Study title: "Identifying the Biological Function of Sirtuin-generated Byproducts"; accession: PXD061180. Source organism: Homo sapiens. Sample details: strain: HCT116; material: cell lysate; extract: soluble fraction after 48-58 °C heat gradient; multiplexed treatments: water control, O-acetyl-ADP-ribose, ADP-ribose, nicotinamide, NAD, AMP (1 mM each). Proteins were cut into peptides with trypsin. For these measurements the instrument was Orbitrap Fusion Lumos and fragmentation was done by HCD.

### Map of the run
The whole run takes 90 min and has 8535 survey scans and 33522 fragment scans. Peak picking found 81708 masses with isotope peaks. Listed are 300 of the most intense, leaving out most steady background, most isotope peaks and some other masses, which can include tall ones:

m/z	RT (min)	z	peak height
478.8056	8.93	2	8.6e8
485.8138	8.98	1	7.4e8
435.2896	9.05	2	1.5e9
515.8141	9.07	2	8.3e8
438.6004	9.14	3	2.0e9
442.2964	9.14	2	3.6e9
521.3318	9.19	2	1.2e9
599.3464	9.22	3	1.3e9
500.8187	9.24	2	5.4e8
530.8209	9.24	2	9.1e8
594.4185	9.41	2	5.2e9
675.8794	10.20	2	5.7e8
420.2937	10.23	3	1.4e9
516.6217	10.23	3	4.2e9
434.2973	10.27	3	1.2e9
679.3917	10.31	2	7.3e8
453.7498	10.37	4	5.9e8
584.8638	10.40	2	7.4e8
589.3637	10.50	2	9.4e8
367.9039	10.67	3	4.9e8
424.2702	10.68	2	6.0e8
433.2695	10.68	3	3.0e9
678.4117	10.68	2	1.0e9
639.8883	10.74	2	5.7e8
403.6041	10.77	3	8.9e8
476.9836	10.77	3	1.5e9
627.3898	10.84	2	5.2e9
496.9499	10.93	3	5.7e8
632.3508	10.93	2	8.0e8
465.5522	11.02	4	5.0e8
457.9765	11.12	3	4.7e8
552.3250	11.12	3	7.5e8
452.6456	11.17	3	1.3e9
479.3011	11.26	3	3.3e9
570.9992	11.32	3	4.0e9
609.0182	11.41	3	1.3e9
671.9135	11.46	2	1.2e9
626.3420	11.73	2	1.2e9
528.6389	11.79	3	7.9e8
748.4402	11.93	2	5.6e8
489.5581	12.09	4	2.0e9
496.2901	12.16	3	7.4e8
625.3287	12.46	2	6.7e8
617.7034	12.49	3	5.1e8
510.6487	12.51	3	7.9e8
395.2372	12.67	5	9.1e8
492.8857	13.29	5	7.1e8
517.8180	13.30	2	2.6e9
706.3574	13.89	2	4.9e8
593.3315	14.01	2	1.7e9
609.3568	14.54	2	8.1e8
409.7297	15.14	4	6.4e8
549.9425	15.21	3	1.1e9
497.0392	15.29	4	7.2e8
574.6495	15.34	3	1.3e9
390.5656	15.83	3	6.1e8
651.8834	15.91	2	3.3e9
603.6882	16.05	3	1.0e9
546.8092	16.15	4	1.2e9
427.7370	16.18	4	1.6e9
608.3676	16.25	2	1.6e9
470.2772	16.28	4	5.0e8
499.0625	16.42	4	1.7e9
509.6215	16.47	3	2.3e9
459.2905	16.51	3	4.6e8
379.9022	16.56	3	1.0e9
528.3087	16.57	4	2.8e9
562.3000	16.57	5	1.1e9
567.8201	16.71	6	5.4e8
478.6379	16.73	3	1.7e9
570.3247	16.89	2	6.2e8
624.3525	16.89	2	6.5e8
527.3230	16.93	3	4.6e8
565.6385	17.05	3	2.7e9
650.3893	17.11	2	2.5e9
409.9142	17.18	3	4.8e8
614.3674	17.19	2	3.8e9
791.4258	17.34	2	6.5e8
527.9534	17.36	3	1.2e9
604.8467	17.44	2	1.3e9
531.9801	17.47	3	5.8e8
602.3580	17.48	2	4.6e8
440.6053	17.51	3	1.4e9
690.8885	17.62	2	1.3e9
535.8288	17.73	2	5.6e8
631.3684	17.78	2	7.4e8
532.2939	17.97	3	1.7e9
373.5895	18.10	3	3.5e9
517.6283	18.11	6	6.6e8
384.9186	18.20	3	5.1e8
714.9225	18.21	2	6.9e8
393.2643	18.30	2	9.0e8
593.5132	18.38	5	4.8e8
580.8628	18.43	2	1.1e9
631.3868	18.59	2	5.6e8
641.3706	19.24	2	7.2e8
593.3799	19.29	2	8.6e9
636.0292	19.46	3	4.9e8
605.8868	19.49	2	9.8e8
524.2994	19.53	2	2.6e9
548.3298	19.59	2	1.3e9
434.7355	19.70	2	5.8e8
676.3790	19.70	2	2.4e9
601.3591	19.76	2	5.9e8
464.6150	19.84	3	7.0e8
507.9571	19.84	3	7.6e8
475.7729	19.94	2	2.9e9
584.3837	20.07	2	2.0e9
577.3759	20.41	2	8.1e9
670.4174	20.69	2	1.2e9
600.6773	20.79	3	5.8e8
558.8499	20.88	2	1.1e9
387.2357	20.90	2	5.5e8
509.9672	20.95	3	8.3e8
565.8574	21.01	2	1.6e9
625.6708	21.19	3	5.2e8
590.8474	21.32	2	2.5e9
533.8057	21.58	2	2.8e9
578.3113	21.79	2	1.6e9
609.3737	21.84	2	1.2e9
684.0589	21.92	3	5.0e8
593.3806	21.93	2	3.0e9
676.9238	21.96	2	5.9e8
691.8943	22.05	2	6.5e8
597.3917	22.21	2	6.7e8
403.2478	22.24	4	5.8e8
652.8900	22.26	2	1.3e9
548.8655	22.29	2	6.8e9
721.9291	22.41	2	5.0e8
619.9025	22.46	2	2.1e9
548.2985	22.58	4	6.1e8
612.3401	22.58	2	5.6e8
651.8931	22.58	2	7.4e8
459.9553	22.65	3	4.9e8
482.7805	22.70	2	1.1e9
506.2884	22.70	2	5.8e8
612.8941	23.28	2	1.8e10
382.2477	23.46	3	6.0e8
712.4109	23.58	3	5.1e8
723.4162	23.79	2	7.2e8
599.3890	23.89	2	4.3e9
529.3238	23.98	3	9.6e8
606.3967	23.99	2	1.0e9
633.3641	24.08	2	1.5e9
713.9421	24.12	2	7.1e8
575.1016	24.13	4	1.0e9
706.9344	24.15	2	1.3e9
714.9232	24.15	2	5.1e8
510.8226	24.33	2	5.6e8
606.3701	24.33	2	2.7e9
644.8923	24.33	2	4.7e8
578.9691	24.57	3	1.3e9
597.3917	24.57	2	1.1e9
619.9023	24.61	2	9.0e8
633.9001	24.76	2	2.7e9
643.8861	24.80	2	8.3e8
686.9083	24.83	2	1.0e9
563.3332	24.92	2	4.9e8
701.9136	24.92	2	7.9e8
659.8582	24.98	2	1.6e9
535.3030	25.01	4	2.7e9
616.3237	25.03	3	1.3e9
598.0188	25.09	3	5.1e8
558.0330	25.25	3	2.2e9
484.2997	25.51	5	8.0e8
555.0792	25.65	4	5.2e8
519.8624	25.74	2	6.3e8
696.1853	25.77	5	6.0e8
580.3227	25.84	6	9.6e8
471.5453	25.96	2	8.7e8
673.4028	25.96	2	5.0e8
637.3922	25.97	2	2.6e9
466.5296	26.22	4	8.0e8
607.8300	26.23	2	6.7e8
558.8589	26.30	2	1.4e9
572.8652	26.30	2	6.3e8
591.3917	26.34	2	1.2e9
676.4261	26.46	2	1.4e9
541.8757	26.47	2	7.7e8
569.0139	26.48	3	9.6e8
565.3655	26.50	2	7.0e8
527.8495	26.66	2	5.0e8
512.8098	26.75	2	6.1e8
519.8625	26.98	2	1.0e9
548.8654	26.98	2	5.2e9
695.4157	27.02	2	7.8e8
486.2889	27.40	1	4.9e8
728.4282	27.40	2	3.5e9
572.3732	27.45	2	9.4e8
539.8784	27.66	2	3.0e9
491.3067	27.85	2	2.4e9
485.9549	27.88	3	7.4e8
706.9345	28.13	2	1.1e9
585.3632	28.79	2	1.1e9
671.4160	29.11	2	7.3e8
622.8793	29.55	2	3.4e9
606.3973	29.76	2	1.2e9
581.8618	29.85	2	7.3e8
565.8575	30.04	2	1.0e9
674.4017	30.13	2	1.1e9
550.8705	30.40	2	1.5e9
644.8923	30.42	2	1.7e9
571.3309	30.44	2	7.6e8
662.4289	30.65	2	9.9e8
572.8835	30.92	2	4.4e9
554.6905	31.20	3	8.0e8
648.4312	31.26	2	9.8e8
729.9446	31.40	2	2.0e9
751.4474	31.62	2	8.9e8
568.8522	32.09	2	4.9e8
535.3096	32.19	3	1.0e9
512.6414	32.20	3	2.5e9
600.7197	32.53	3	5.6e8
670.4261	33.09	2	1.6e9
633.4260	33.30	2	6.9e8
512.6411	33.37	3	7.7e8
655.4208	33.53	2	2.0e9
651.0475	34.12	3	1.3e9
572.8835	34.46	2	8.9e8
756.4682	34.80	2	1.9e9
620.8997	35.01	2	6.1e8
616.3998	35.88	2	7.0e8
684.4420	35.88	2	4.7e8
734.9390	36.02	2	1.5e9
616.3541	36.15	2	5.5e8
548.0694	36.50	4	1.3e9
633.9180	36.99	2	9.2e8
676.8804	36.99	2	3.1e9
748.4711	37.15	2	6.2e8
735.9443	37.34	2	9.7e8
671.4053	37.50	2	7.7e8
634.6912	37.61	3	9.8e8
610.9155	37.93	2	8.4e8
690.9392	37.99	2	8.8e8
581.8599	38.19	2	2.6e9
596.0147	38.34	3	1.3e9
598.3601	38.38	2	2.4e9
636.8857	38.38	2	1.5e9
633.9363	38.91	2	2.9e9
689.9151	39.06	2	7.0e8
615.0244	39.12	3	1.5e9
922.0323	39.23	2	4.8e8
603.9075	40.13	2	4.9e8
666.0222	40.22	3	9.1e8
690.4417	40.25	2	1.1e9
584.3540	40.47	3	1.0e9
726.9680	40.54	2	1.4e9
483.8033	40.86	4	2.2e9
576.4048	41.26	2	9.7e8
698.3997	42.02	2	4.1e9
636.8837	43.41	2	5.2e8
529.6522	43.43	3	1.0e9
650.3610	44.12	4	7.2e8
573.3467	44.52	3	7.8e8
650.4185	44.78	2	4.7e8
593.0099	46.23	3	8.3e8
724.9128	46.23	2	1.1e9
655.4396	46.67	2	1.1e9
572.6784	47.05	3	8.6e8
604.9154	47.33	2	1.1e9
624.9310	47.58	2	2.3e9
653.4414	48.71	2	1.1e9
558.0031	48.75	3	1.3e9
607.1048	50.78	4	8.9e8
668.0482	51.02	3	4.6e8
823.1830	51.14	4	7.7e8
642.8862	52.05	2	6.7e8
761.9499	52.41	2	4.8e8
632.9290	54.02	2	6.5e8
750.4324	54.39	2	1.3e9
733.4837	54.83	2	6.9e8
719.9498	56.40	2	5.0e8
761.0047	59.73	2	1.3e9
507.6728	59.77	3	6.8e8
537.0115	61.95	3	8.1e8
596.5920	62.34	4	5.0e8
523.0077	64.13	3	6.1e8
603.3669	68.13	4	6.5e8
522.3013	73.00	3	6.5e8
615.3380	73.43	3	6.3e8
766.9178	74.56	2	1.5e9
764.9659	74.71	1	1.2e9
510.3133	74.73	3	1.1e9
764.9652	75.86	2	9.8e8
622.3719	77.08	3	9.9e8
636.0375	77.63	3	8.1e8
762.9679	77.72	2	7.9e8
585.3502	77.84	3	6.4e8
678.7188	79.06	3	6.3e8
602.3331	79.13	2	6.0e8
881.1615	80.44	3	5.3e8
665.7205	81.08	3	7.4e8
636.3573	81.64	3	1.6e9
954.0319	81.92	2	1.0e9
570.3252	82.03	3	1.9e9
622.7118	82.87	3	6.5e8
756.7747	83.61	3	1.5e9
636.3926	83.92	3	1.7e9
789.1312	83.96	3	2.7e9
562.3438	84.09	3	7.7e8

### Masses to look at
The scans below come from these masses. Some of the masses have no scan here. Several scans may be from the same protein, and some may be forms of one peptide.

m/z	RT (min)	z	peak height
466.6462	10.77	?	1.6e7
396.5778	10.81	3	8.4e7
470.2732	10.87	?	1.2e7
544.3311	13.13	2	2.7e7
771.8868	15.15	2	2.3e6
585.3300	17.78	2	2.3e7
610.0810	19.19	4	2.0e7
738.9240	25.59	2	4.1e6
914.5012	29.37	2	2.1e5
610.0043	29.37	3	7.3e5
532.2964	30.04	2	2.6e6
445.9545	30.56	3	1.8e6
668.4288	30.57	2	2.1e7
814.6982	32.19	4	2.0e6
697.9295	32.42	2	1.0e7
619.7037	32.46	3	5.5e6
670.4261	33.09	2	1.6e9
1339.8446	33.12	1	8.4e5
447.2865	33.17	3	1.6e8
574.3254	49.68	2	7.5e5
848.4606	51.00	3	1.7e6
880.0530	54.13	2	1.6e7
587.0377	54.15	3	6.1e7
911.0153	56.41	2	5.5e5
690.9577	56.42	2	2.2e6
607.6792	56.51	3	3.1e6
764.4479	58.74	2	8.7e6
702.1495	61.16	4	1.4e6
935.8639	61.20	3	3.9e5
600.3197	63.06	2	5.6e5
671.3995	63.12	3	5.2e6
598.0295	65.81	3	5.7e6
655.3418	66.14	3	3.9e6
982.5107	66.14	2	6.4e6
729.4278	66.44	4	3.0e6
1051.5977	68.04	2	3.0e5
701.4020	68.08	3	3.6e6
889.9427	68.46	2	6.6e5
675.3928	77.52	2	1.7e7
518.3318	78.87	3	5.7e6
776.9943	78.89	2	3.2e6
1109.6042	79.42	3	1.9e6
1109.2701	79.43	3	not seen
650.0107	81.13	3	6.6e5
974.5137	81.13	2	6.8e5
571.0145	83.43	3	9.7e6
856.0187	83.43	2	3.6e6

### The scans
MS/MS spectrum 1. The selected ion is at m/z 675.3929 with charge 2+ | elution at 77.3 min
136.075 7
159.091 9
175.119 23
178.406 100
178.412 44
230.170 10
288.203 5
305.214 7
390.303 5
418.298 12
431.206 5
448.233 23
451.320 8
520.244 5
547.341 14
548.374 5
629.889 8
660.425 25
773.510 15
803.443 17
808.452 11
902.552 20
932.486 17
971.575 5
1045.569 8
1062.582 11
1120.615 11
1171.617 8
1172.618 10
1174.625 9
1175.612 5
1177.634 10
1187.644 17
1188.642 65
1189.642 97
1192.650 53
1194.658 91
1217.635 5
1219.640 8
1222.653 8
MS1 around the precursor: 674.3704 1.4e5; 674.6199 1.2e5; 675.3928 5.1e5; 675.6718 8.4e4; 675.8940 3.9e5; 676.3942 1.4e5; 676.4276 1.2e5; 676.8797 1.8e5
Interpreted peaks: [(175.119, "y1"), (288.203, "y2"), (448.233, "y3"), (803.443, "y6"), (932.486, "y7"), (418.298, "b1"), (547.341, "b2"), (660.425, "b3"), (773.510, "b4"), (902.552, "b5"), (1062.582, "b6"), (431.206, "y3-NH3"), (390.303, "a1"), (305.214, "tag ion")]
Candidate: (+304.21)-LELLEC(+57.02)IR 0.99
Source protein: Branched-chain-amino-acid aminotransferase, mitochondrial (BCAT2, O15382)

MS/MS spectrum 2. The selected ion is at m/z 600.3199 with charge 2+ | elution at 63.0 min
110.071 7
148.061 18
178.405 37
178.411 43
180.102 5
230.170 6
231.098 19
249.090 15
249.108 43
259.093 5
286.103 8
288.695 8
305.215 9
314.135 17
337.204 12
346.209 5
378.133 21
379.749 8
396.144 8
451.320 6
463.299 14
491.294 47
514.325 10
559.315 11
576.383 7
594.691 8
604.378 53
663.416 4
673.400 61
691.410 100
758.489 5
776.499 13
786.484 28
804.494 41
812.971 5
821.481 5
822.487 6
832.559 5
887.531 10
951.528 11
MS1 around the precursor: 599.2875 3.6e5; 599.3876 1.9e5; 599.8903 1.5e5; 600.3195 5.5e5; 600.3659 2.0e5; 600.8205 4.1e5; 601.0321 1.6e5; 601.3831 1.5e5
Interpreted peaks: [(148.061, "y1"), (249.108, "y2"), (396.144, "y3"), (491.294, "b1"), (604.378, "b2"), (691.410, "b3"), (804.494, "b4"), (951.528, "b5"), (231.098, "y2-H2O"), (378.133, "y3-H2O"), (673.400, "b3-H2O"), (786.484, "b4-H2O"), (887.531, "b5-CH4SO"), (463.299, "a1"), (576.383, "a2"), (663.416, "a3"), (776.499, "a4"), (249.090, "int M(+15.99)T"), (305.215, "tag ion")]
Candidate: (+304.21)-WISIM(+15.99)TE 0.99
Source protein: Annexin A2 (ANXA2, P07355) (or a close relative)

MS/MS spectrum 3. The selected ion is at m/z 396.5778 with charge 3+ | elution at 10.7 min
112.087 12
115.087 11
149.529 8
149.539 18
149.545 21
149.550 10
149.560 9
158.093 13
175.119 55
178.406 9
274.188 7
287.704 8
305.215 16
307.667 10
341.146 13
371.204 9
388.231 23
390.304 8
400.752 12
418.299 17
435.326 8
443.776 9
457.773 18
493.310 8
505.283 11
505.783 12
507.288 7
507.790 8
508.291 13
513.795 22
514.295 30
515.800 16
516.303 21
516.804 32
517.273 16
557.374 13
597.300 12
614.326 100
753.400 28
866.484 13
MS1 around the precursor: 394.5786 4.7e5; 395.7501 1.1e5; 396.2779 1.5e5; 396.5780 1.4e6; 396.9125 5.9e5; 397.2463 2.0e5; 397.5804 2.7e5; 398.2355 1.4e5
Interpreted peaks: [(175.119, "y1"), (274.188, "y2"), (388.231, "y3"), (517.273, "y4"), (614.326, "y5"), (307.667, "y5++"), (418.299, "b1"), (287.704, "b2++"), (400.752, "b4++"), (457.773, "b5++"), (158.093, "y1-NH3"), (371.204, "y3-NH3"), (597.300, "y5-NH3"), (753.400, "y6-NH3"), (557.374, "b2-NH3"), (390.304, "a1"), (341.146, "int PEN"), (112.087, "immonium R-NH3"), (305.215, "tag ion")]
Candidate: (+304.21)-LRPENVR 0.99
Source protein: Insulin-degrading enzyme (IDE, P14735)

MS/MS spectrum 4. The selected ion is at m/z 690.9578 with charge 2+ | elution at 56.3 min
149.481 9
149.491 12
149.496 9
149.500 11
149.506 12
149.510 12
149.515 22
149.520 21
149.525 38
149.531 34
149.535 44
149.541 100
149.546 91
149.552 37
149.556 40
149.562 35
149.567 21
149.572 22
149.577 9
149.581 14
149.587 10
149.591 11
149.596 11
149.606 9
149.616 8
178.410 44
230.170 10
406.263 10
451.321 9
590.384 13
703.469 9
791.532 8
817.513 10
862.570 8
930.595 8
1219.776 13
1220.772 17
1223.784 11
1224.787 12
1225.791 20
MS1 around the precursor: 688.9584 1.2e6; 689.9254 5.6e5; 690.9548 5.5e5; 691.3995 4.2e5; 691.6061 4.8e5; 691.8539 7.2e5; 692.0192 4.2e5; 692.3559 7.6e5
Interpreted peaks: [(451.321, "y1"), (791.532, "y4"), (862.570, "y5"), (406.263, "b1"), (590.384, "b3"), (703.469, "b4"), (817.513, "b5"), (930.595, "b6")]
Candidate: (+304.21)-TIALNLK(+304.21) 0.90
Source protein: General transcription factor IIH subunit 1 (GTF2H1, P32780) (or a close relative)

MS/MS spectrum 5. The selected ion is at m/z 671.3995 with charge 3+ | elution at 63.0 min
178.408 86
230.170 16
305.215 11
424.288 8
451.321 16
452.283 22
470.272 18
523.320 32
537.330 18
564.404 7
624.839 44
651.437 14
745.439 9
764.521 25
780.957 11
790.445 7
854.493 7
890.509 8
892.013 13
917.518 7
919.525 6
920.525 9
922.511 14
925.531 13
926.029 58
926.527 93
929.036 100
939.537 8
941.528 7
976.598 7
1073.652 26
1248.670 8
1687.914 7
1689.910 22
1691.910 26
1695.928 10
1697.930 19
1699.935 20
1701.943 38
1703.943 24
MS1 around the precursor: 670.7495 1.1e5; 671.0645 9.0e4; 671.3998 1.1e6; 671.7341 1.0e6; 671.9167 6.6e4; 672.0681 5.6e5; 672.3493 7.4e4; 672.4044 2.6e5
Interpreted peaks: [(451.321, "y1"), (564.404, "y2"), (651.437, "y3"), (764.521, "y4"), (976.598, "y6"), (1073.652, "y7"), (537.330, "y7++"), (745.439, "y10++"), (780.957, "y11++"), (452.283, "b1"), (523.320, "b2"), (939.537, "b5"), (470.272, "b5++"), (1248.670, "b8"), (624.839, "b8++"), (922.511, "b5-NH3"), (424.288, "a1"), (305.215, "tag ion")]
Candidate: (+304.21)-FAPYRPPDISLK(+304.21) 0.99
Source protein: Protein TANC2 (TANC2, Q9HCD6)

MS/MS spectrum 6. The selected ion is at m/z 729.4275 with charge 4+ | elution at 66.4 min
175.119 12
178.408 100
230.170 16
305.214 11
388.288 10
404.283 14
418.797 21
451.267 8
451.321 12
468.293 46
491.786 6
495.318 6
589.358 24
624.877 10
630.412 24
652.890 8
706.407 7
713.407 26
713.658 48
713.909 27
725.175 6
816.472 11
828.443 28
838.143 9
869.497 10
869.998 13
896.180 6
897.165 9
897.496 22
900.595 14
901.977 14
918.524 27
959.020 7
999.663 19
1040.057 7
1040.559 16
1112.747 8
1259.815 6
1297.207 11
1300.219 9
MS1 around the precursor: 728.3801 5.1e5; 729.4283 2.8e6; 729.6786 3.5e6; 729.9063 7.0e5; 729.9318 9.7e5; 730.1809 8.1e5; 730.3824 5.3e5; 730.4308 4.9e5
Interpreted peaks: [(175.119, "y1"), (468.293, "y4"), (900.595, "y5"), (999.663, "y6"), (1112.747, "y7"), (1259.815, "y8"), (630.412, "y8++"), (869.497, "y12++"), (1040.057, "y15++"), (404.283, "b1"), (418.797, "b2++"), (589.358, "b5++"), (624.877, "b6++"), (706.407, "b7++"), (828.443, "b9++"), (901.977, "b10++"), (816.472, "b13+++"), (451.267, "y4-NH3"), (725.175, "precursor-NH3++++"), (305.214, "tag ion"), (869.998, "y12++ iso1"), (1040.559, "y15++ iso1")]
Candidate: (+304.21)-VK(+304.21)PEDAYEDFIVK(+304.21)PPVR 0.99
Source protein: Cytoplasmic dynein 1 light intermediate chain 2 (DYNC1LI2, O43237)

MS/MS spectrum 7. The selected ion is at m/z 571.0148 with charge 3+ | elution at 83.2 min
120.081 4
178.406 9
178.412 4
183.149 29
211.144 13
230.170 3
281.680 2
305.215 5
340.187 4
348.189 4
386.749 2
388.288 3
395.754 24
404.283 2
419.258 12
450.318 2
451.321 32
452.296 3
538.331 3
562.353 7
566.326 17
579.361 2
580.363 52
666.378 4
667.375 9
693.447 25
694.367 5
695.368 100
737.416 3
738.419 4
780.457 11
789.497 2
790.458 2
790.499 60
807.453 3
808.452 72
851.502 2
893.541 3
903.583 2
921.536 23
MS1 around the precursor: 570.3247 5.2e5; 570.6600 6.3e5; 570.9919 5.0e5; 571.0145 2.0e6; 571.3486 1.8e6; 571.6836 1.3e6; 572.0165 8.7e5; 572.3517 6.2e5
Interpreted peaks: [(451.321, "y1"), (580.363, "y2"), (693.447, "y3"), (790.499, "y4"), (395.754, "y4++"), (903.583, "y5"), (452.296, "y5++"), (419.258, "b1"), (566.326, "b2"), (695.368, "b3"), (808.452, "b4"), (921.536, "b5"), (562.353, "y2-H2O"), (281.680, "y2-H2O++"), (386.749, "y4-H2O++"), (538.331, "a2"), (667.375, "a3"), (780.457, "a4"), (893.541, "a5"), (183.149, "int LP-CO"), (211.144, "int LP"), (340.187, "int PLE"), (120.081, "immonium F"), (305.215, "tag ion")]
Candidate: (+304.21)-NFEILPLEK(+304.21) 0.99
Source protein: Insulin-degrading enzyme (IDE, P14735)

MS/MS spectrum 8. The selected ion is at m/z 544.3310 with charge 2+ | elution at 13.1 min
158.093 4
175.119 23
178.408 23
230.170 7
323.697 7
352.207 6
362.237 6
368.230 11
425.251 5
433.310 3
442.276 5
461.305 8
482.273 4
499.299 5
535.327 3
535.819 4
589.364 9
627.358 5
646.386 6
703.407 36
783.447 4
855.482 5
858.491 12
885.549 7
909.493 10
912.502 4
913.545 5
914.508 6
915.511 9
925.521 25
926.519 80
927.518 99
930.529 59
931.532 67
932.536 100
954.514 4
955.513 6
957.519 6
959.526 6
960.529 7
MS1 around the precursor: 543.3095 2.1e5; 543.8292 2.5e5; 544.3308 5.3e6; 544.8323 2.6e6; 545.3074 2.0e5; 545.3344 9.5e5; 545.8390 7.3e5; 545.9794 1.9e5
Interpreted peaks: [(175.119, "y1"), (442.276, "y4"), (499.299, "y5"), (627.358, "y6"), (362.237, "b1"), (461.305, "b2"), (589.364, "b3"), (646.386, "b4"), (703.407, "b5"), (913.545, "b7"), (158.093, "y1-NH3"), (368.230, "y3-NH3"), (425.251, "y4-NH3"), (482.273, "y5-NH3"), (433.310, "a2"), (885.549, "a7"), (535.327, "precursor-H2O++"), (535.819, "precursor-NH3++")]
Candidate: (+304.21)-GVQGGPLR 0.99
Source protein: Kunitz-type protease inhibitor 1 (SPINT1, O43278)

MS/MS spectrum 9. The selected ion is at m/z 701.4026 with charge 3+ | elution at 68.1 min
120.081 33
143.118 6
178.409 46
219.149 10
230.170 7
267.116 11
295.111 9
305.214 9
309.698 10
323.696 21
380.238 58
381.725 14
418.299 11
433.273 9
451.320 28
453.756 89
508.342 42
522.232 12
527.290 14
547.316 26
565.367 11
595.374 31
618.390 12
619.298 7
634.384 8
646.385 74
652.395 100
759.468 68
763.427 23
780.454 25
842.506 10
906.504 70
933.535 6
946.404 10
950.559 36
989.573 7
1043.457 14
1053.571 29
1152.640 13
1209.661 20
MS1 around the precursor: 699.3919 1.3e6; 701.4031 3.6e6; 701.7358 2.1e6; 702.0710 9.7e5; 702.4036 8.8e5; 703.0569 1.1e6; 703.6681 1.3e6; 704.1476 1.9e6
Interpreted peaks: [(451.320, "y1"), (508.342, "y2"), (595.374, "y3"), (652.395, "y4"), (780.454, "y5"), (950.559, "y7"), (433.273, "b1"), (547.316, "b2"), (646.385, "b3"), (759.468, "b4"), (906.504, "b5"), (1053.571, "b6"), (1152.640, "b7"), (1209.661, "b8"), (634.384, "y4-H2O"), (763.427, "y5-NH3"), (381.725, "y5-H2O++"), (933.535, "y7-NH3"), (842.506, "b5-CH4SO"), (989.573, "b6-CH4SO"), (618.390, "a3"), (267.116, "int M(+15.99)F-CO"), (295.111, "int M(+15.99)F"), (120.081, "immonium F"), (305.214, "tag ion")]
Candidate: (+304.21)-QNVIM(+15.99)FVGLQGSGK(+304.21) 0.99
Source protein: Signal recognition particle subunit SRP54 (SRP54, P61011)

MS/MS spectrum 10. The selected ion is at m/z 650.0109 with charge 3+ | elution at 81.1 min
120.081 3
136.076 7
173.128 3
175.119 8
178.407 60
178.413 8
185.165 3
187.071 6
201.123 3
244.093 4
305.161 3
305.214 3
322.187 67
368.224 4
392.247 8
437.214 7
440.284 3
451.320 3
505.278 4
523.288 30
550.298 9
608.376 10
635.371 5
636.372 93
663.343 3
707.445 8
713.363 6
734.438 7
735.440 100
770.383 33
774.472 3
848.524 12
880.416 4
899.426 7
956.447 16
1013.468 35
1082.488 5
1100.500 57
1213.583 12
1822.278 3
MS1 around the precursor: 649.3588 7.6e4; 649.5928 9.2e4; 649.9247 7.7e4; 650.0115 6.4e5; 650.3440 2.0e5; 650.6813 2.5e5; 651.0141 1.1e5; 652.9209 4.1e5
Interpreted peaks: [(175.119, "y1"), (322.187, "y2"), (437.214, "y3"), (550.298, "y4"), (713.363, "y5"), (770.383, "y6"), (899.426, "y7"), (956.447, "y8"), (1013.468, "y9"), (1100.500, "y10"), (1213.583, "y11"), (392.247, "b1"), (523.288, "b2"), (636.372, "b3"), (735.440, "b4"), (848.524, "b5"), (305.161, "y2-NH3"), (1082.488, "y10-H2O"), (505.278, "b2-H2O"), (608.376, "a3"), (707.445, "a4"), (173.128, "int IS-CO"), (187.071, "int GE"), (201.123, "int IS"), (244.093, "int GGE"), (120.081, "immonium F"), (136.076, "immonium Y"), (305.214, "tag ion")]
Candidate: (+304.21)-SMLVISGGEGYIDFR 0.99
Source protein: C-Jun-amino-terminal kinase-interacting protein 4 (SPAG9, O60271)

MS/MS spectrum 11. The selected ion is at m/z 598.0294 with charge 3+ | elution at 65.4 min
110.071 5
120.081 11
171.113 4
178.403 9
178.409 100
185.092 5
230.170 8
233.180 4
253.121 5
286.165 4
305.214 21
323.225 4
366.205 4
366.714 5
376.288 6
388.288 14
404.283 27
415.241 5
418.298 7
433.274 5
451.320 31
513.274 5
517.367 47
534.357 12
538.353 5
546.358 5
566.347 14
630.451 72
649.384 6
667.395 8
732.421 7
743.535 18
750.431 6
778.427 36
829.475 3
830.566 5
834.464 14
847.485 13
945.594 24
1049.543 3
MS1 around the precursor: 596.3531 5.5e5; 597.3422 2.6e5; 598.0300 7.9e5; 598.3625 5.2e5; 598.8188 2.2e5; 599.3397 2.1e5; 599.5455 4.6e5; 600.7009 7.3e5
Interpreted peaks: [(451.320, "y1"), (566.347, "y2"), (667.395, "y3"), (750.431, "y4"), (847.485, "y5"), (1049.543, "y7"), (404.283, "b1"), (517.367, "b2"), (630.451, "b3"), (743.535, "b4"), (830.566, "b5"), (945.594, "b6"), (649.384, "y3-H2O"), (732.421, "y4-H2O"), (366.714, "y4-H2O++"), (829.475, "y5-H2O"), (415.241, "y5-H2O++"), (376.288, "a1"), (185.092, "int T(-18.01)T"), (305.214, "tag ion")]
Candidate: (+304.21)-VLLISDPT(-18.01)TDK(+304.21) 0.75; or (+304.21)-VLLISDPTT(-18.01)DK(+304.21) 0.10
The fragments leave the site open.
Source protein: Insulin-degrading enzyme (IDE, P14735)

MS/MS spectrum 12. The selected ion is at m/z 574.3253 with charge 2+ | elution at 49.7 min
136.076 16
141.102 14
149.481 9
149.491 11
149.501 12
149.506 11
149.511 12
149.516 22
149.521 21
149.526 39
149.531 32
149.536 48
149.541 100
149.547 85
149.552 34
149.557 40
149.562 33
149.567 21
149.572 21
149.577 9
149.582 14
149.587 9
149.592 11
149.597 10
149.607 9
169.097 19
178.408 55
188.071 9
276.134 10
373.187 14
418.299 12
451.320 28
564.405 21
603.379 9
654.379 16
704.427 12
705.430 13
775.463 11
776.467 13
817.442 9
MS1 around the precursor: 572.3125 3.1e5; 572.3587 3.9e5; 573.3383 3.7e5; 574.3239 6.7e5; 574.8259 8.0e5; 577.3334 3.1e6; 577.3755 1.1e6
Interpreted peaks: [(276.134, "y2"), (373.187, "y3"), (418.299, "b1"), (603.379, "b3"), (704.427, "b4"), (775.463, "b5")]
Candidate: (+304.21)-LANTAPAW 0.90
Source protein: SWI/SNF-related matrix-associated actin-dependent regulator of chromatin subfamily B member 1 (SMARCB1, Q12824)

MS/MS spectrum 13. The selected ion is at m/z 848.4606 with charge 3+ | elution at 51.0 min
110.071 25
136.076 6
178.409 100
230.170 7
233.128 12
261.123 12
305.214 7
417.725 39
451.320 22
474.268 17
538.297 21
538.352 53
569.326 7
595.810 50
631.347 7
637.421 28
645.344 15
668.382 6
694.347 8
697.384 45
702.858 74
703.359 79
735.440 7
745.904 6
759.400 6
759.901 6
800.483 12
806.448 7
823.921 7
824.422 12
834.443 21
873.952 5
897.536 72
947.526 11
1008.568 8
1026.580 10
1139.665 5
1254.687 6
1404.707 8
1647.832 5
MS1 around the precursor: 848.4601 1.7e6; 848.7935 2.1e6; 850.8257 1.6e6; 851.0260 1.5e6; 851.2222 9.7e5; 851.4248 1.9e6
Interpreted peaks: [(451.320, "y1"), (538.352, "y2"), (637.421, "y3"), (800.483, "y4"), (897.536, "y5"), (1026.580, "y6"), (1139.665, "y7"), (1254.687, "y8"), (569.326, "b2"), (697.384, "b3"), (834.443, "b4"), (417.725, "b4++"), (947.526, "b5"), (474.268, "b5++"), (538.297, "b6++"), (595.810, "b7++"), (645.344, "b8++"), (1404.707, "b9"), (702.858, "b9++"), (759.400, "b10++"), (823.921, "b11++"), (1008.568, "y6-H2O"), (668.382, "y9-H2O++"), (694.347, "b9-NH3++"), (806.448, "a4"), (233.128, "int PY-CO"), (261.123, "int PY"), (110.071, "immonium H"), (136.076, "immonium Y"), (305.214, "tag ion"), (703.359, "b9++ iso1"), (759.901, "b10++ iso1"), (824.422, "b11++ iso1")]
Candidate: (+304.21)-TYQHLQDVDIEPYVSK(+304.21) 0.99
Source protein: C-Jun-amino-terminal kinase-interacting protein 4 (SPAG9, O60271)

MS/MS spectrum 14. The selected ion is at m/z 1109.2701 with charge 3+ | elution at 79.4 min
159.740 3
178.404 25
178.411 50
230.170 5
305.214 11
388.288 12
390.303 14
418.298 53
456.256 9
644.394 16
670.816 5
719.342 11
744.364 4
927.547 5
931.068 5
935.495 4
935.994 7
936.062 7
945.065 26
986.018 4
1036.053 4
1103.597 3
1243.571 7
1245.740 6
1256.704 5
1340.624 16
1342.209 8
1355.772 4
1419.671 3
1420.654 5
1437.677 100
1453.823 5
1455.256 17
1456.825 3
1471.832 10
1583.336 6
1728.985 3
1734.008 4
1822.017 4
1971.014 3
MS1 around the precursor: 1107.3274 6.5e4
Interpreted peaks: [(456.256, "y4"), (744.364, "y7"), (1243.571, "y11"), (1340.624, "y12"), (670.816, "y12++"), (1437.677, "y13"), (719.342, "y13++"), (935.495, "y14++"), (1971.014, "y15"), (986.018, "y15++"), (418.298, "b1"), (644.394, "b3"), (927.547, "b6"), (1256.704, "b9"), (1355.772, "b10"), (1456.825, "b11"), (945.065, "b12++"), (1419.671, "y13-H2O"), (1420.654, "y13-NH3"), (936.062, "b12-H2O++"), (390.303, "a1"), (1103.597, "precursor-NH3+++"), (305.214, "tag ion"), (935.994, "y14++ iso1")]
Candidate: (+304.21)-LPEPSVLSEVTK(+304.21)PPPC(+57.02)LENSSPPSR 0.90
Source protein: Protein phosphatase 1 regulatory subunit 12C (PPP1R12C, Q9BZL4)

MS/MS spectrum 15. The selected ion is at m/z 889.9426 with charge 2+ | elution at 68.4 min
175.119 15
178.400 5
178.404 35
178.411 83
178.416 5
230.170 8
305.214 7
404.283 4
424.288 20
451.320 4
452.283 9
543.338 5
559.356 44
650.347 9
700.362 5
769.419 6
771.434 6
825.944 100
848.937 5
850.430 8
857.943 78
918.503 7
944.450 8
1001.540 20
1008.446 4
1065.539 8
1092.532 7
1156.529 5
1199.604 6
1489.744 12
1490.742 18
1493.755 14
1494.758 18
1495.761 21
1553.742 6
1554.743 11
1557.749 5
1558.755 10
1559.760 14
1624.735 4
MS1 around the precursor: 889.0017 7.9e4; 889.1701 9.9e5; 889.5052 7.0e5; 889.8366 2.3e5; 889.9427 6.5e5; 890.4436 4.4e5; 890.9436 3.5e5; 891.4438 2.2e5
Interpreted peaks: [(175.119, "y1"), (559.356, "y5"), (771.434, "y7"), (918.503, "y8"), (1065.539, "y9"), (452.283, "b1"), (1008.446, "b5"), (1001.540, "y9-CH4SO"), (650.347, "b3-CH4SO"), (944.450, "b5-CH4SO"), (1156.529, "b7-CH4SO"), (424.288, "a1"), (857.943, "precursor-CH4SO++"), (305.214, "tag ion")]
Candidate: (+304.21)-FM(+15.99)DM(+15.99)FPDASLIR 0.99
Source protein: ATP-dependent RNA helicase SUPV3L1, mitochondrial (SUPV3L1, Q8IYB8)

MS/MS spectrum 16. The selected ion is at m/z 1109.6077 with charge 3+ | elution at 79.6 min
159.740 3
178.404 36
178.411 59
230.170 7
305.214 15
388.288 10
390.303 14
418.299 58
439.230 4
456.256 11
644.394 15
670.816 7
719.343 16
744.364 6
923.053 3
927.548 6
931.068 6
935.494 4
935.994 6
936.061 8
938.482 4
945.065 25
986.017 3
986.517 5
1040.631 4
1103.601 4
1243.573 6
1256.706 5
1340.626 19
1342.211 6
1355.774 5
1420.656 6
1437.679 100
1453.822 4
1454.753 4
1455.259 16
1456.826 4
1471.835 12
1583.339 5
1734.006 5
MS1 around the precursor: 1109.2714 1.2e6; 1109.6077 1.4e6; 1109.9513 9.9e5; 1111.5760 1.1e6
Interpreted peaks: [(456.256, "y4"), (744.364, "y7"), (1243.573, "y11"), (1340.626, "y12"), (670.816, "y12++"), (1437.679, "y13"), (719.343, "y13++"), (935.494, "y14++"), (986.017, "y15++"), (1454.753, "y24++"), (418.299, "b1"), (644.394, "b3"), (927.548, "b6"), (1040.631, "b7"), (1256.706, "b9"), (1355.774, "b10"), (1456.826, "b11"), (945.065, "b12++"), (439.230, "y4-NH3"), (1420.656, "y13-NH3"), (936.061, "b12-H2O++"), (390.303, "a1"), (1103.601, "precursor-NH3+++"), (305.214, "tag ion"), (935.994, "y14++ iso1"), (986.517, "y15++ iso1"), (1455.259, "y24++ iso1")]
Candidate: (+304.21)-LPEPSVLSEVTK(+304.21)PPPC(+57.02)LENSSPPSR isolated at M+1 0.99
Source protein: Protein phosphatase 1 regulatory subunit 12C (PPP1R12C, Q9BZL4)

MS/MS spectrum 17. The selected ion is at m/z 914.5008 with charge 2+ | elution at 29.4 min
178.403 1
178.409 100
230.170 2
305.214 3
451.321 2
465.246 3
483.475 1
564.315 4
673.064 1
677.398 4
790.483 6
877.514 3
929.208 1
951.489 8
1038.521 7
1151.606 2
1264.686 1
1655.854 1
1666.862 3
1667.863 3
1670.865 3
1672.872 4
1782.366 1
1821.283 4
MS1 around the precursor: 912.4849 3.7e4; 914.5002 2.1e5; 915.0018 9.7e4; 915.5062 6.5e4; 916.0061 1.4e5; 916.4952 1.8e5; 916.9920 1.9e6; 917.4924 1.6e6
Interpreted peaks: [(451.321, "y1"), (951.489, "y5"), (1038.521, "y6"), (1151.606, "y7"), (1264.686, "y8"), (465.246, "b1"), (564.315, "b2"), (677.398, "b3"), (790.483, "b4"), (877.514, "b5"), (305.214, "tag ion")]
Candidate: (+304.21)-C(+57.02)VIISPNC(+57.02)EK(+304.21) 0.99
Source protein: Selenocysteine insertion sequence-binding protein 2-like (SECISBP2L, Q93073) (or a close relative)

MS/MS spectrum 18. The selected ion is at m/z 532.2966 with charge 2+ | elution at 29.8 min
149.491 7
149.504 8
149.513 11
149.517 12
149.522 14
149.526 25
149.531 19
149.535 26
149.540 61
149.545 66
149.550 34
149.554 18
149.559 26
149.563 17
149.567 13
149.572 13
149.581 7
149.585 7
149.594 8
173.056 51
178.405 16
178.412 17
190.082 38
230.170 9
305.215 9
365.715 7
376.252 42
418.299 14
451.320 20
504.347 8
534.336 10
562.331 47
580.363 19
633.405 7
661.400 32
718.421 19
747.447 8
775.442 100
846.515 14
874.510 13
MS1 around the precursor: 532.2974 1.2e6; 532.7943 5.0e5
Interpreted peaks: [(190.082, "y2"), (376.252, "b1"), (562.331, "b2"), (661.400, "b3"), (718.421, "b4"), (775.442, "b5"), (874.510, "b6"), (173.056, "y2-NH3"), (534.336, "a2"), (633.405, "a3"), (747.447, "a5"), (846.515, "a6"), (305.215, "tag ion")]
Candidate: (+304.21)-AWVGGVGN 0.99
Source protein: Branched-chain-amino-acid aminotransferase, mitochondrial (BCAT2, O15382)

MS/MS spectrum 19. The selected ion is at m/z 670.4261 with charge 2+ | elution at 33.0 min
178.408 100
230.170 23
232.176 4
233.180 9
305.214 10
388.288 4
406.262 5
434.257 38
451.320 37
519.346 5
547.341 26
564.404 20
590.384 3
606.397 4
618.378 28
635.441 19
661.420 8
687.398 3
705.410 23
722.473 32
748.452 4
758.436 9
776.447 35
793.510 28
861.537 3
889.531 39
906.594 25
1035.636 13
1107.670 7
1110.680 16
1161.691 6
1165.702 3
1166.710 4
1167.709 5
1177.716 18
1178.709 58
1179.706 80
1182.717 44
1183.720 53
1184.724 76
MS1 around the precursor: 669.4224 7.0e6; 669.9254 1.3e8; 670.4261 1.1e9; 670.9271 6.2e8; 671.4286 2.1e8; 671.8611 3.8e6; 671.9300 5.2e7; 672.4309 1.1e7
Interpreted peaks: [(451.320, "y1"), (564.404, "y2"), (635.441, "y3"), (722.473, "y4"), (793.510, "y5"), (906.594, "y6"), (434.257, "b1"), (547.341, "b2"), (618.378, "b3"), (705.410, "b4"), (776.447, "b5"), (889.531, "b6"), (687.398, "b4-H2O"), (758.436, "b5-H2O"), (406.262, "a1"), (519.346, "a2"), (590.384, "a3"), (748.452, "a5"), (861.537, "a6"), (661.420, "precursor-H2O++"), (305.214, "tag ion")]
Candidate: (+304.21)-ELASALK(+304.21) 0.90; or (+304.21)-ELASAIK(+304.21) 0.10
The I/L forms fit the peaks equally well.
Source protein: Annexin A2 (ANXA2, P07355) (or a close relative)

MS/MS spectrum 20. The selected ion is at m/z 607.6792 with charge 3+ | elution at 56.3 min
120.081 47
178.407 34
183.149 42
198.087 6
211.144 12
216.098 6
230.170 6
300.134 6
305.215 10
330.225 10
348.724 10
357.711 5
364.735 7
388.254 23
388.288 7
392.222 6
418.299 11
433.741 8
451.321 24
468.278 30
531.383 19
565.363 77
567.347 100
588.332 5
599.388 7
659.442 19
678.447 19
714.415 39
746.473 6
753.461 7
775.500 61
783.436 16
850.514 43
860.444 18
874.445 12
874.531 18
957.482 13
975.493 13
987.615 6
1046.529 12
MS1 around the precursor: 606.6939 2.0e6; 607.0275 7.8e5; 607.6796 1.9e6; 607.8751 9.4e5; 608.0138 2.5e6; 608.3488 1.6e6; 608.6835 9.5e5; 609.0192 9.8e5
Interpreted peaks: [(451.321, "y1"), (565.363, "y2"), (678.447, "y3"), (775.500, "y4"), (388.254, "y4++"), (468.278, "b1"), (567.347, "b2"), (714.415, "b3"), (874.445, "b4"), (975.493, "b5"), (1046.529, "b6"), (957.482, "b5-H2O"), (183.149, "int PI-CO"), (211.144, "int PI"), (120.081, "immonium F"), (305.215, "tag ion")]
Candidate: (+304.21)-YVFC(+57.02)TAPINK(+304.21) 0.99
Source protein: ATP-dependent RNA helicase SUPV3L1, mitochondrial (SUPV3L1, Q8IYB8)

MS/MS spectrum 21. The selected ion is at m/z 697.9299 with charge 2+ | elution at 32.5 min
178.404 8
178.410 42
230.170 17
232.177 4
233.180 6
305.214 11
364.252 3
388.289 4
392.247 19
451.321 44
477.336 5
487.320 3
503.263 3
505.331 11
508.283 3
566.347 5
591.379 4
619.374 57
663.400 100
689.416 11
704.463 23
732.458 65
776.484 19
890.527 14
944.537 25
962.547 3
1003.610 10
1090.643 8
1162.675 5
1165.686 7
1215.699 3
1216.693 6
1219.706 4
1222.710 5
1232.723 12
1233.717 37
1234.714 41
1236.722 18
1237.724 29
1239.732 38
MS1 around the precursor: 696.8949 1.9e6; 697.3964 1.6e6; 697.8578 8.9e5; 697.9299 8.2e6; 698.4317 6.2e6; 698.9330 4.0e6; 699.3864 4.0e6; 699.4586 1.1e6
Interpreted peaks: [(451.321, "y1"), (566.347, "y2"), (663.400, "y3"), (776.484, "y4"), (890.527, "y5"), (1003.610, "y6"), (392.247, "b1"), (505.331, "b2"), (619.374, "b3"), (732.458, "b4"), (944.537, "b6"), (487.320, "b2-H2O"), (364.252, "a1"), (477.336, "a2"), (591.379, "a3"), (704.463, "a4"), (689.416, "precursor-NH3++"), (305.214, "tag ion")]
Candidate: (+304.21)-SLNLPDK(+304.21) 0.99
Source protein: Semaphorin-4D (SEMA4D, Q92854)

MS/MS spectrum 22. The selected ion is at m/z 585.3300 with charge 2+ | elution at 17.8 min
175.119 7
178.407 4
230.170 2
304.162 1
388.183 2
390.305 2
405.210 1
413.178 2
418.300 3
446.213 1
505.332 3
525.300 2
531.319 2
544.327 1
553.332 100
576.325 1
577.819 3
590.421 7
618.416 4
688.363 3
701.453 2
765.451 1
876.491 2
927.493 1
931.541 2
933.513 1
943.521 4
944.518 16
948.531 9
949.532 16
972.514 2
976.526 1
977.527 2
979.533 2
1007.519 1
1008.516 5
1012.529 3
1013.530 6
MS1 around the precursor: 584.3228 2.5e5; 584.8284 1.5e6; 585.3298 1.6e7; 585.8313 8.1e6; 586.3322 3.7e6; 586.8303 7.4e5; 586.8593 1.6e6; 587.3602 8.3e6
Interpreted peaks: [(175.119, "y1"), (304.162, "y2"), (405.210, "y3"), (418.300, "b1"), (505.332, "b2"), (618.416, "b3"), (765.451, "b4"), (388.183, "y3-NH3"), (688.363, "y6-CH4SO"), (701.453, "b4-CH4SO"), (931.541, "b6-CH4SO"), (977.527, "b6-H2O"), (390.305, "a1"), (590.421, "a3"), (553.332, "precursor-CH4SO++"), (576.325, "precursor-H2O++")]
Candidate: (+304.21)-ISIM(+15.99)TER 0.85; or anything else 0.15
Source protein: Annexin A2 (ANXA2, P07355) (or a close relative)

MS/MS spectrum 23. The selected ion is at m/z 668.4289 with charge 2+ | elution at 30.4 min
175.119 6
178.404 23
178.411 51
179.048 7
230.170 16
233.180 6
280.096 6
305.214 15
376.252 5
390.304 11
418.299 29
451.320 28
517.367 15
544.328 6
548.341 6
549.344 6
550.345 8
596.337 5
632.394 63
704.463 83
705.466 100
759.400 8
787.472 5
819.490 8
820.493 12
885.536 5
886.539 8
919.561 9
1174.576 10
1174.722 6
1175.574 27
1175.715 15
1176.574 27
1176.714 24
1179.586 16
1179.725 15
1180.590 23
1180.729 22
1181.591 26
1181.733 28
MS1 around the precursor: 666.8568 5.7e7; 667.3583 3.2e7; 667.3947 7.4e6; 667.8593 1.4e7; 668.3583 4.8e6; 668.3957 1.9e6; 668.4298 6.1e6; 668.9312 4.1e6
Interpreted peaks: [(451.320, "y1"), (704.463, "y4"), (819.490, "y5"), (418.299, "b1"), (517.367, "b2"), (632.394, "b3"), (885.536, "b6"), (390.304, "a1"), (305.214, "tag ion")]
Candidate: (+304.21)-LVDPGVK(+304.21) 0.90
Source protein: Signal recognition particle subunit SRP54 (SRP54, P61011)

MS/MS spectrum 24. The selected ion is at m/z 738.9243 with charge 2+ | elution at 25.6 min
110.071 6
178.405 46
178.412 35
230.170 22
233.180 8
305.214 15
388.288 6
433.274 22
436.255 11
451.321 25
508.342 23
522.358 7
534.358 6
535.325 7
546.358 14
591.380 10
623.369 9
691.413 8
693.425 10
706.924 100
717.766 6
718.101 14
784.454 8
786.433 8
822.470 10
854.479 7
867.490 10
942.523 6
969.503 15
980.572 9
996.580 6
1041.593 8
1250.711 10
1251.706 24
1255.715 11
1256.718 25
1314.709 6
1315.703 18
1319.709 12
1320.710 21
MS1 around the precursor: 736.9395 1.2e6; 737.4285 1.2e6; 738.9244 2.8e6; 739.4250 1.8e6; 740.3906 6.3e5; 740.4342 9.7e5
Interpreted peaks: [(451.321, "y1"), (433.274, "b1"), (546.358, "b2"), (693.425, "b3"), (822.470, "b4"), (534.358, "y2-CH4SO"), (591.380, "y3-CH4SO"), (867.490, "y5-CH4SO"), (980.572, "y6-CH4SO"), (706.924, "precursor-CH4SO++"), (305.214, "tag ion")]
Candidate: (+304.21)-QLFEGM(+15.99)K(+304.21) 0.70; or (+304.21)-QLFEM(+15.99)GK(+304.21) 0.10; or anything else 0.20
Two adjacent residues could be the other way round.
Source protein: Branched-chain-amino-acid aminotransferase, mitochondrial (BCAT2, O15382), if the peptide is right

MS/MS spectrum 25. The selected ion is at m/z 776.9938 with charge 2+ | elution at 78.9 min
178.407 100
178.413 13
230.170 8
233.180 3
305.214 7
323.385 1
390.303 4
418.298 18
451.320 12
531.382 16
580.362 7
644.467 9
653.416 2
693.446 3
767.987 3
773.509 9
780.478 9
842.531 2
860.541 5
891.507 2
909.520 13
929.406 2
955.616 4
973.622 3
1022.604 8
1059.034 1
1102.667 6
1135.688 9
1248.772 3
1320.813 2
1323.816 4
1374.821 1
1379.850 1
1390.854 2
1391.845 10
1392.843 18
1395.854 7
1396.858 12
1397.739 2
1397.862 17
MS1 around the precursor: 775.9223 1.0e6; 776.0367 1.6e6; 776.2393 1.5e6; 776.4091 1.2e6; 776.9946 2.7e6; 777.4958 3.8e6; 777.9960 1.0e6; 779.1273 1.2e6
Interpreted peaks: [(451.320, "y1"), (580.362, "y2"), (693.446, "y3"), (780.478, "y4"), (909.520, "y5"), (1022.604, "y6"), (1135.688, "y7"), (418.298, "b1"), (531.382, "b2"), (644.467, "b3"), (773.509, "b4"), (860.541, "b5"), (973.622, "b6"), (1102.667, "b7"), (891.507, "y5-H2O"), (842.531, "b5-H2O"), (955.616, "b6-H2O"), (390.303, "a1"), (767.987, "precursor-H2O++"), (305.214, "tag ion")]
Candidate: (+304.21)-LLIESLEK(+304.21) 0.99
Source protein: TBC1 domain family member 15 (TBC1D15, Q8TC07)

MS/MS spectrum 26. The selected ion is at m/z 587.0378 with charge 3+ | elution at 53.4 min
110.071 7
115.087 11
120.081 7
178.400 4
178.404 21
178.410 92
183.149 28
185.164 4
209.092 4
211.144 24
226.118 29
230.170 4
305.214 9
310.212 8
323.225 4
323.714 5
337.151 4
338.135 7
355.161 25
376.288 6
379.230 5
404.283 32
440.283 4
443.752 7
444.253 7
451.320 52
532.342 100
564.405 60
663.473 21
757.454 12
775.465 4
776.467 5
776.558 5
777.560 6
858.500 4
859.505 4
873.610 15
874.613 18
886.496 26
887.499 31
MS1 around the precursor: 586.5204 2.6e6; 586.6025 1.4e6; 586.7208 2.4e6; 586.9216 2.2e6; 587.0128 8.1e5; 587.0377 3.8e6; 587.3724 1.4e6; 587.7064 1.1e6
Interpreted peaks: [(451.320, "y1"), (564.405, "y2"), (663.473, "y3"), (776.558, "y4"), (873.610, "y5"), (404.283, "b1"), (532.342, "b2"), (757.454, "b4"), (886.496, "b5"), (376.288, "a1"), (858.500, "a5"), (183.149, "int PL-CO"), (211.144, "int PL"), (226.118, "int QP"), (310.212, "int PLV"), (337.151, "int PQE-H2O"), (355.161, "int PQE"), (305.214, "tag ion"), (859.505, "a5 iso1")]
Candidate: (+304.21)-VQPQEPLVLK(+304.21) 0.99
Source protein: Kunitz-type protease inhibitor 1 (SPINT1, O43278)

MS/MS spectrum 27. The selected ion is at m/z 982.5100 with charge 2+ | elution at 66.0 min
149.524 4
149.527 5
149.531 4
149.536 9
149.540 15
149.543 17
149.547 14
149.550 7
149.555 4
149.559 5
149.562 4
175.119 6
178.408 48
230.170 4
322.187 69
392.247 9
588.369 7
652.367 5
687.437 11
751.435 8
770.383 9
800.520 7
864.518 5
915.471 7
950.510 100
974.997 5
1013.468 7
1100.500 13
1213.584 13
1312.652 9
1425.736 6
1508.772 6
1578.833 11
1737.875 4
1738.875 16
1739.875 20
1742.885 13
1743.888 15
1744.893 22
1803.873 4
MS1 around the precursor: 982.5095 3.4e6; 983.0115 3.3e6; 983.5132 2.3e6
Compared with scan 10, this peptide measures about 15.99 Da heavier. The peaks in common include that scan's b1, y1, y2, y6, y9, y10 and y11. Shifted by that mass: that scan's b3 to 652.367, b4 to 751.435, b5 to 864.518.
Interpreted peaks: [(175.119, "y1"), (322.187, "y2"), (770.383, "y6"), (1013.468, "y9"), (1100.500, "y10"), (1213.584, "y11"), (1312.652, "y12"), (1425.736, "y13"), (392.247, "b1"), (652.367, "b3"), (751.435, "b4"), (864.518, "b5"), (1508.772, "y14-CH4SO"), (588.369, "b3-CH4SO"), (687.437, "b4-CH4SO"), (800.520, "b5-CH4SO"), (1578.833, "b13-CH4SO"), (950.510, "precursor-CH4SO++")]
Candidate: (+304.21)-SM(+15.99)LVISGGEGYIDFR 0.99
Source protein: C-Jun-amino-terminal kinase-interacting protein 4 (SPAG9, O60271)

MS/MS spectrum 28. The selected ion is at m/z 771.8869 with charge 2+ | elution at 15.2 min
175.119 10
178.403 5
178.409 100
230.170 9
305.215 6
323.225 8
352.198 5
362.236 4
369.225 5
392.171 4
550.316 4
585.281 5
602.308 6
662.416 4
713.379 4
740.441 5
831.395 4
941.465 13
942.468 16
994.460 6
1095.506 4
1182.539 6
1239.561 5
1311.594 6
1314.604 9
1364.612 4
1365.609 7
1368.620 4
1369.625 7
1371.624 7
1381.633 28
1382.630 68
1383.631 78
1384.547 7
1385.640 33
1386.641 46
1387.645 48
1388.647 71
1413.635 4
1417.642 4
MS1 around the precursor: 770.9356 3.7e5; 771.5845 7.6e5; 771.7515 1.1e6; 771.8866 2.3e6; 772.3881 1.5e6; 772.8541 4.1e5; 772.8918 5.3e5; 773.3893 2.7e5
Interpreted peaks: [(175.119, "y1"), (392.171, "y3"), (602.308, "y5"), (362.236, "b1"), (550.316, "b3"), (713.379, "b4"), (941.465, "b7"), (585.281, "y5-NH3"), (305.215, "tag ion")]
Candidate: (+304.21)-GSTYGGNPLGC(+57.02)R 0.85; or anything else 0.15
Source protein: Ornithine aminotransferase, mitochondrial (OAT, P04181)

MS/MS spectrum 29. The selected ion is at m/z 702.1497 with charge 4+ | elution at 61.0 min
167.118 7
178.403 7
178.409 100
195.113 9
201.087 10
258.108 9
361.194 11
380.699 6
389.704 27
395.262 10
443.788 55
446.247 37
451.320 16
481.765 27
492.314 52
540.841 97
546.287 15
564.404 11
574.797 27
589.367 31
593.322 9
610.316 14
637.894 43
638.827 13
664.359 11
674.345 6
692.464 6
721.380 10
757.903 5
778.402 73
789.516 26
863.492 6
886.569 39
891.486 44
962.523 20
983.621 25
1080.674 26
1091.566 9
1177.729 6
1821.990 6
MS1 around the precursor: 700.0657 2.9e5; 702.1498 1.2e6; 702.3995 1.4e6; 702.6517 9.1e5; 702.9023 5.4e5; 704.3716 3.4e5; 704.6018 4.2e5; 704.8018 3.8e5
Interpreted peaks: [(451.320, "y1"), (564.404, "y2"), (692.464, "y3"), (789.516, "y4"), (395.262, "y4++"), (886.569, "y5"), (443.788, "y5++"), (983.621, "y6"), (492.314, "y6++"), (1080.674, "y7"), (540.841, "y7++"), (1177.729, "y8"), (589.367, "y8++"), (637.894, "y9++"), (593.322, "b4"), (664.359, "b5"), (721.380, "b6"), (778.402, "b7"), (891.486, "b8"), (962.523, "b9"), (1091.566, "b10"), (863.492, "a8"), (167.118, "int PP-CO"), (195.113, "int PP"), (201.087, "int AE"), (258.108, "int AEG")]
Candidate: (+304.21)-SGGSAGGLAEGAGALAPPPPPPQIK(+304.21) 0.99
Source protein: ETS domain-containing transcription factor ERF (ERF, P50548)

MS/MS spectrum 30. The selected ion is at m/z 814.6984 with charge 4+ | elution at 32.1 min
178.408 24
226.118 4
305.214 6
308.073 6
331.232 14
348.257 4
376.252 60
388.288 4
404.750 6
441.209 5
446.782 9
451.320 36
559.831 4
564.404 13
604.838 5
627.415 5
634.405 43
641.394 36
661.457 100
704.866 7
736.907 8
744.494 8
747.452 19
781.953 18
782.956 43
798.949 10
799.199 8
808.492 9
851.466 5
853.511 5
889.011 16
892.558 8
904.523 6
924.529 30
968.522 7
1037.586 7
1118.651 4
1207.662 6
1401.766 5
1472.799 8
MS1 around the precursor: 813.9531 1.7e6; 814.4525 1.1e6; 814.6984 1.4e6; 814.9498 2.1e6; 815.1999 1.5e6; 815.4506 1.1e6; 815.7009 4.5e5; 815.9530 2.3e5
Interpreted peaks: [(451.320, "y1"), (564.404, "y2"), (661.457, "y3"), (331.232, "y3++"), (808.492, "y4"), (404.750, "y4++"), (968.522, "y5"), (704.866, "y10++"), (376.252, "b1"), (641.394, "b4"), (634.405, "b7++"), (747.452, "b9++"), (889.011, "b12++"), (924.529, "b13++"), (744.494, "y4-CH4SO"), (904.523, "y5-CH4SO"), (348.257, "a1"), (226.118, "int APG"), (308.073, "int C(+57.02)M(+15.99)"), (441.209, "int PGASQ"), (627.415, "int PPK(+304.21)"), (853.511, "int PPK(+304.21)PE"), (892.558, "int PPAPPK(+304.21)"), (305.214, "tag ion")]
Candidate: (+304.21)-APPAPPK(+304.21)PEPGEAPGASQC(+57.02)M(+15.99)PLK(+304.21) 0.99
Source protein: ETS domain-containing transcription factor ERF (ERF, P50548)

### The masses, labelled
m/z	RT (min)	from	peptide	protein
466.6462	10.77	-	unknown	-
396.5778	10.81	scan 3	(+304.21)-LRPENVR	IDE
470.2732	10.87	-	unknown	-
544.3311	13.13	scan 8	(+304.21)-GVQGGPLR	SPINT1
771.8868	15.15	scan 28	(+304.21)-GSTYGGNPLGC(+57.02)R	OAT
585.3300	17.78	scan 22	(+304.21)-ISIM(+15.99)TER	ANXA2 (or a close relative)
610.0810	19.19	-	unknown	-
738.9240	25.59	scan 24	(+304.21)-QLFEGM(+15.99)K(+304.21) (uncertain)	BCAT2, if the peptide is right
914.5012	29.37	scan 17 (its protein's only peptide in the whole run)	(+304.21)-C(+57.02)VIISPNC(+57.02)EK(+304.21)	SECISBP2L (or a close relative) (rests on one peptide)
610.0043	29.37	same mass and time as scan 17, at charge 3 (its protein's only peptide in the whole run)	(+304.21)-C(+57.02)VIISPNC(+57.02)EK(+304.21)	SECISBP2L (or a close relative) (rests on one peptide)
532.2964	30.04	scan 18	(+304.21)-AWVGGVGN	BCAT2
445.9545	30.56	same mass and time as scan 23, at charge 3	(+304.21)-LVDPGVK(+304.21)	SRP54
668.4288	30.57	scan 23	(+304.21)-LVDPGVK(+304.21)	SRP54
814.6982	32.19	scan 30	(+304.21)-APPAPPK(+304.21)PEPGEAPGASQC(+57.02)M(+15.99)PLK(+304.21)	ERF
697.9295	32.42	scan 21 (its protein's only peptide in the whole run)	(+304.21)-SLNLPDK(+304.21)	SEMA4D (rests on one peptide)
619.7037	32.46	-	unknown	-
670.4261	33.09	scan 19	(+304.21)-ELASALK(+304.21)	ANXA2 (or a close relative)
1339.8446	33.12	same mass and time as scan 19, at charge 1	(+304.21)-ELASALK(+304.21)	ANXA2 (or a close relative)
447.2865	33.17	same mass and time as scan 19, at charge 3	(+304.21)-ELASALK(+304.21)	ANXA2 (or a close relative)
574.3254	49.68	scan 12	(+304.21)-LANTAPAW	SMARCB1
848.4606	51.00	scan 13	(+304.21)-TYQHLQDVDIEPYVSK(+304.21)	SPAG9
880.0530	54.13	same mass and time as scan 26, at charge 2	(+304.21)-VQPQEPLVLK(+304.21)	SPINT1
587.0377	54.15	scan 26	(+304.21)-VQPQEPLVLK(+304.21)	SPINT1
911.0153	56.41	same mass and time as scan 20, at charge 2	(+304.21)-YVFC(+57.02)TAPINK(+304.21)	SUPV3L1
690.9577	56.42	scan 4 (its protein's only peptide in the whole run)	(+304.21)-TIALNLK(+304.21)	GTF2H1 (or a close relative) (rests on one peptide)
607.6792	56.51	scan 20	(+304.21)-YVFC(+57.02)TAPINK(+304.21)	SUPV3L1
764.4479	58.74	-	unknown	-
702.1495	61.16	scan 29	(+304.21)-SGGSAGGLAEGAGALAPPPPPPQIK(+304.21)	ERF
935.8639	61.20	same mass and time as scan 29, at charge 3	(+304.21)-SGGSAGGLAEGAGALAPPPPPPQIK(+304.21)	ERF
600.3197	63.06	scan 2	(+304.21)-WISIM(+15.99)TE	ANXA2 (or a close relative)
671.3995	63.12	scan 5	(+304.21)-FAPYRPPDISLK(+304.21)	TANC2
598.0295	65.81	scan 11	(+304.21)-VLLISDPT(-18.01)TDK(+304.21) (site uncertain)	IDE
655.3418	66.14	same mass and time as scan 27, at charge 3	(+304.21)-SM(+15.99)LVISGGEGYIDFR	SPAG9
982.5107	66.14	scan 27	(+304.21)-SM(+15.99)LVISGGEGYIDFR	SPAG9
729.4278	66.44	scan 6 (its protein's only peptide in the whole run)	(+304.21)-VK(+304.21)PEDAYEDFIVK(+304.21)PPVR	DYNC1LI2 (rests on one peptide)
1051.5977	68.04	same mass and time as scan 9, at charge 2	(+304.21)-QNVIM(+15.99)FVGLQGSGK(+304.21)	SRP54
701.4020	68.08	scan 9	(+304.21)-QNVIM(+15.99)FVGLQGSGK(+304.21)	SRP54
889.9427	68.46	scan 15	(+304.21)-FM(+15.99)DM(+15.99)FPDASLIR	SUPV3L1
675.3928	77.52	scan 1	(+304.21)-LELLEC(+57.02)IR	BCAT2
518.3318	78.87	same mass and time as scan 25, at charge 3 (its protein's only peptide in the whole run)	(+304.21)-LLIESLEK(+304.21)	TBC1D15 (rests on one peptide)
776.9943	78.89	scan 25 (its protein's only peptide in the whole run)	(+304.21)-LLIESLEK(+304.21)	TBC1D15 (rests on one peptide)
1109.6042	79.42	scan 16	(+304.21)-LPEPSVLSEVTK(+304.21)PPPC(+57.02)LENSSPPSR isolated at M+1	PPP1R12C
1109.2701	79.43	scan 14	(+304.21)-LPEPSVLSEVTK(+304.21)PPPC(+57.02)LENSSPPSR	PPP1R12C
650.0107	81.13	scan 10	(+304.21)-SMLVISGGEGYIDFR	SPAG9
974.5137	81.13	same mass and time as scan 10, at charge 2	(+304.21)-SMLVISGGEGYIDFR	SPAG9
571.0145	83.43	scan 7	(+304.21)-NFEILPLEK(+304.21)	IDE
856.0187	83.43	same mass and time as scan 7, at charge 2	(+304.21)-NFEILPLEK(+304.21)	IDE

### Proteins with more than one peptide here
- Scans 1 and 18: 2 peptides of Branched-chain-amino-acid aminotransferase, mitochondrial (BCAT2, O15382). These scans cover residues 142-149 and 220-227 of its 392 residues. Scan 24 may belong here too.
- Scans 2, 19 and 22: 3 peptides of Annexin A2 (ANXA2, P07355). These scans cover residues 82-88 and 213-220 of its 339 residues. Each could also come from a close relative.
- Scans 3, 7 and 11: 3 peptides of Insulin-degrading enzyme (IDE, P14735). These scans cover residues 75-85, 471-477 and 534-542 of its 1019 residues.
- Scans 8 and 26: 2 peptides of Kunitz-type protease inhibitor 1 (SPINT1, O43278). These scans cover residues 173-182 and 302-309 of its 529 residues.
- Scans 9 and 23: 2 peptides of Signal recognition particle subunit SRP54 (SRP54, P61011). These scans cover residues 86-92 and 101-114 of its 504 residues.
- Scans 10, 13 and 27: 2 peptides of C-Jun-amino-terminal kinase-interacting protein 4 (SPAG9, O60271). These scans cover residues 1119-1134 and 1268-1282 of its 1321 residues.
- Scans 15 and 20: 2 peptides of ATP-dependent RNA helicase SUPV3L1, mitochondrial (SUPV3L1, Q8IYB8). These scans cover residues 572-581 and 645-656 of its 786 residues.
- Scans 29 and 30: 2 peptides of ETS domain-containing transcription factor ERF (ERF, P50548). These scans cover residues 402-426 and 459-481 of its 548 residues.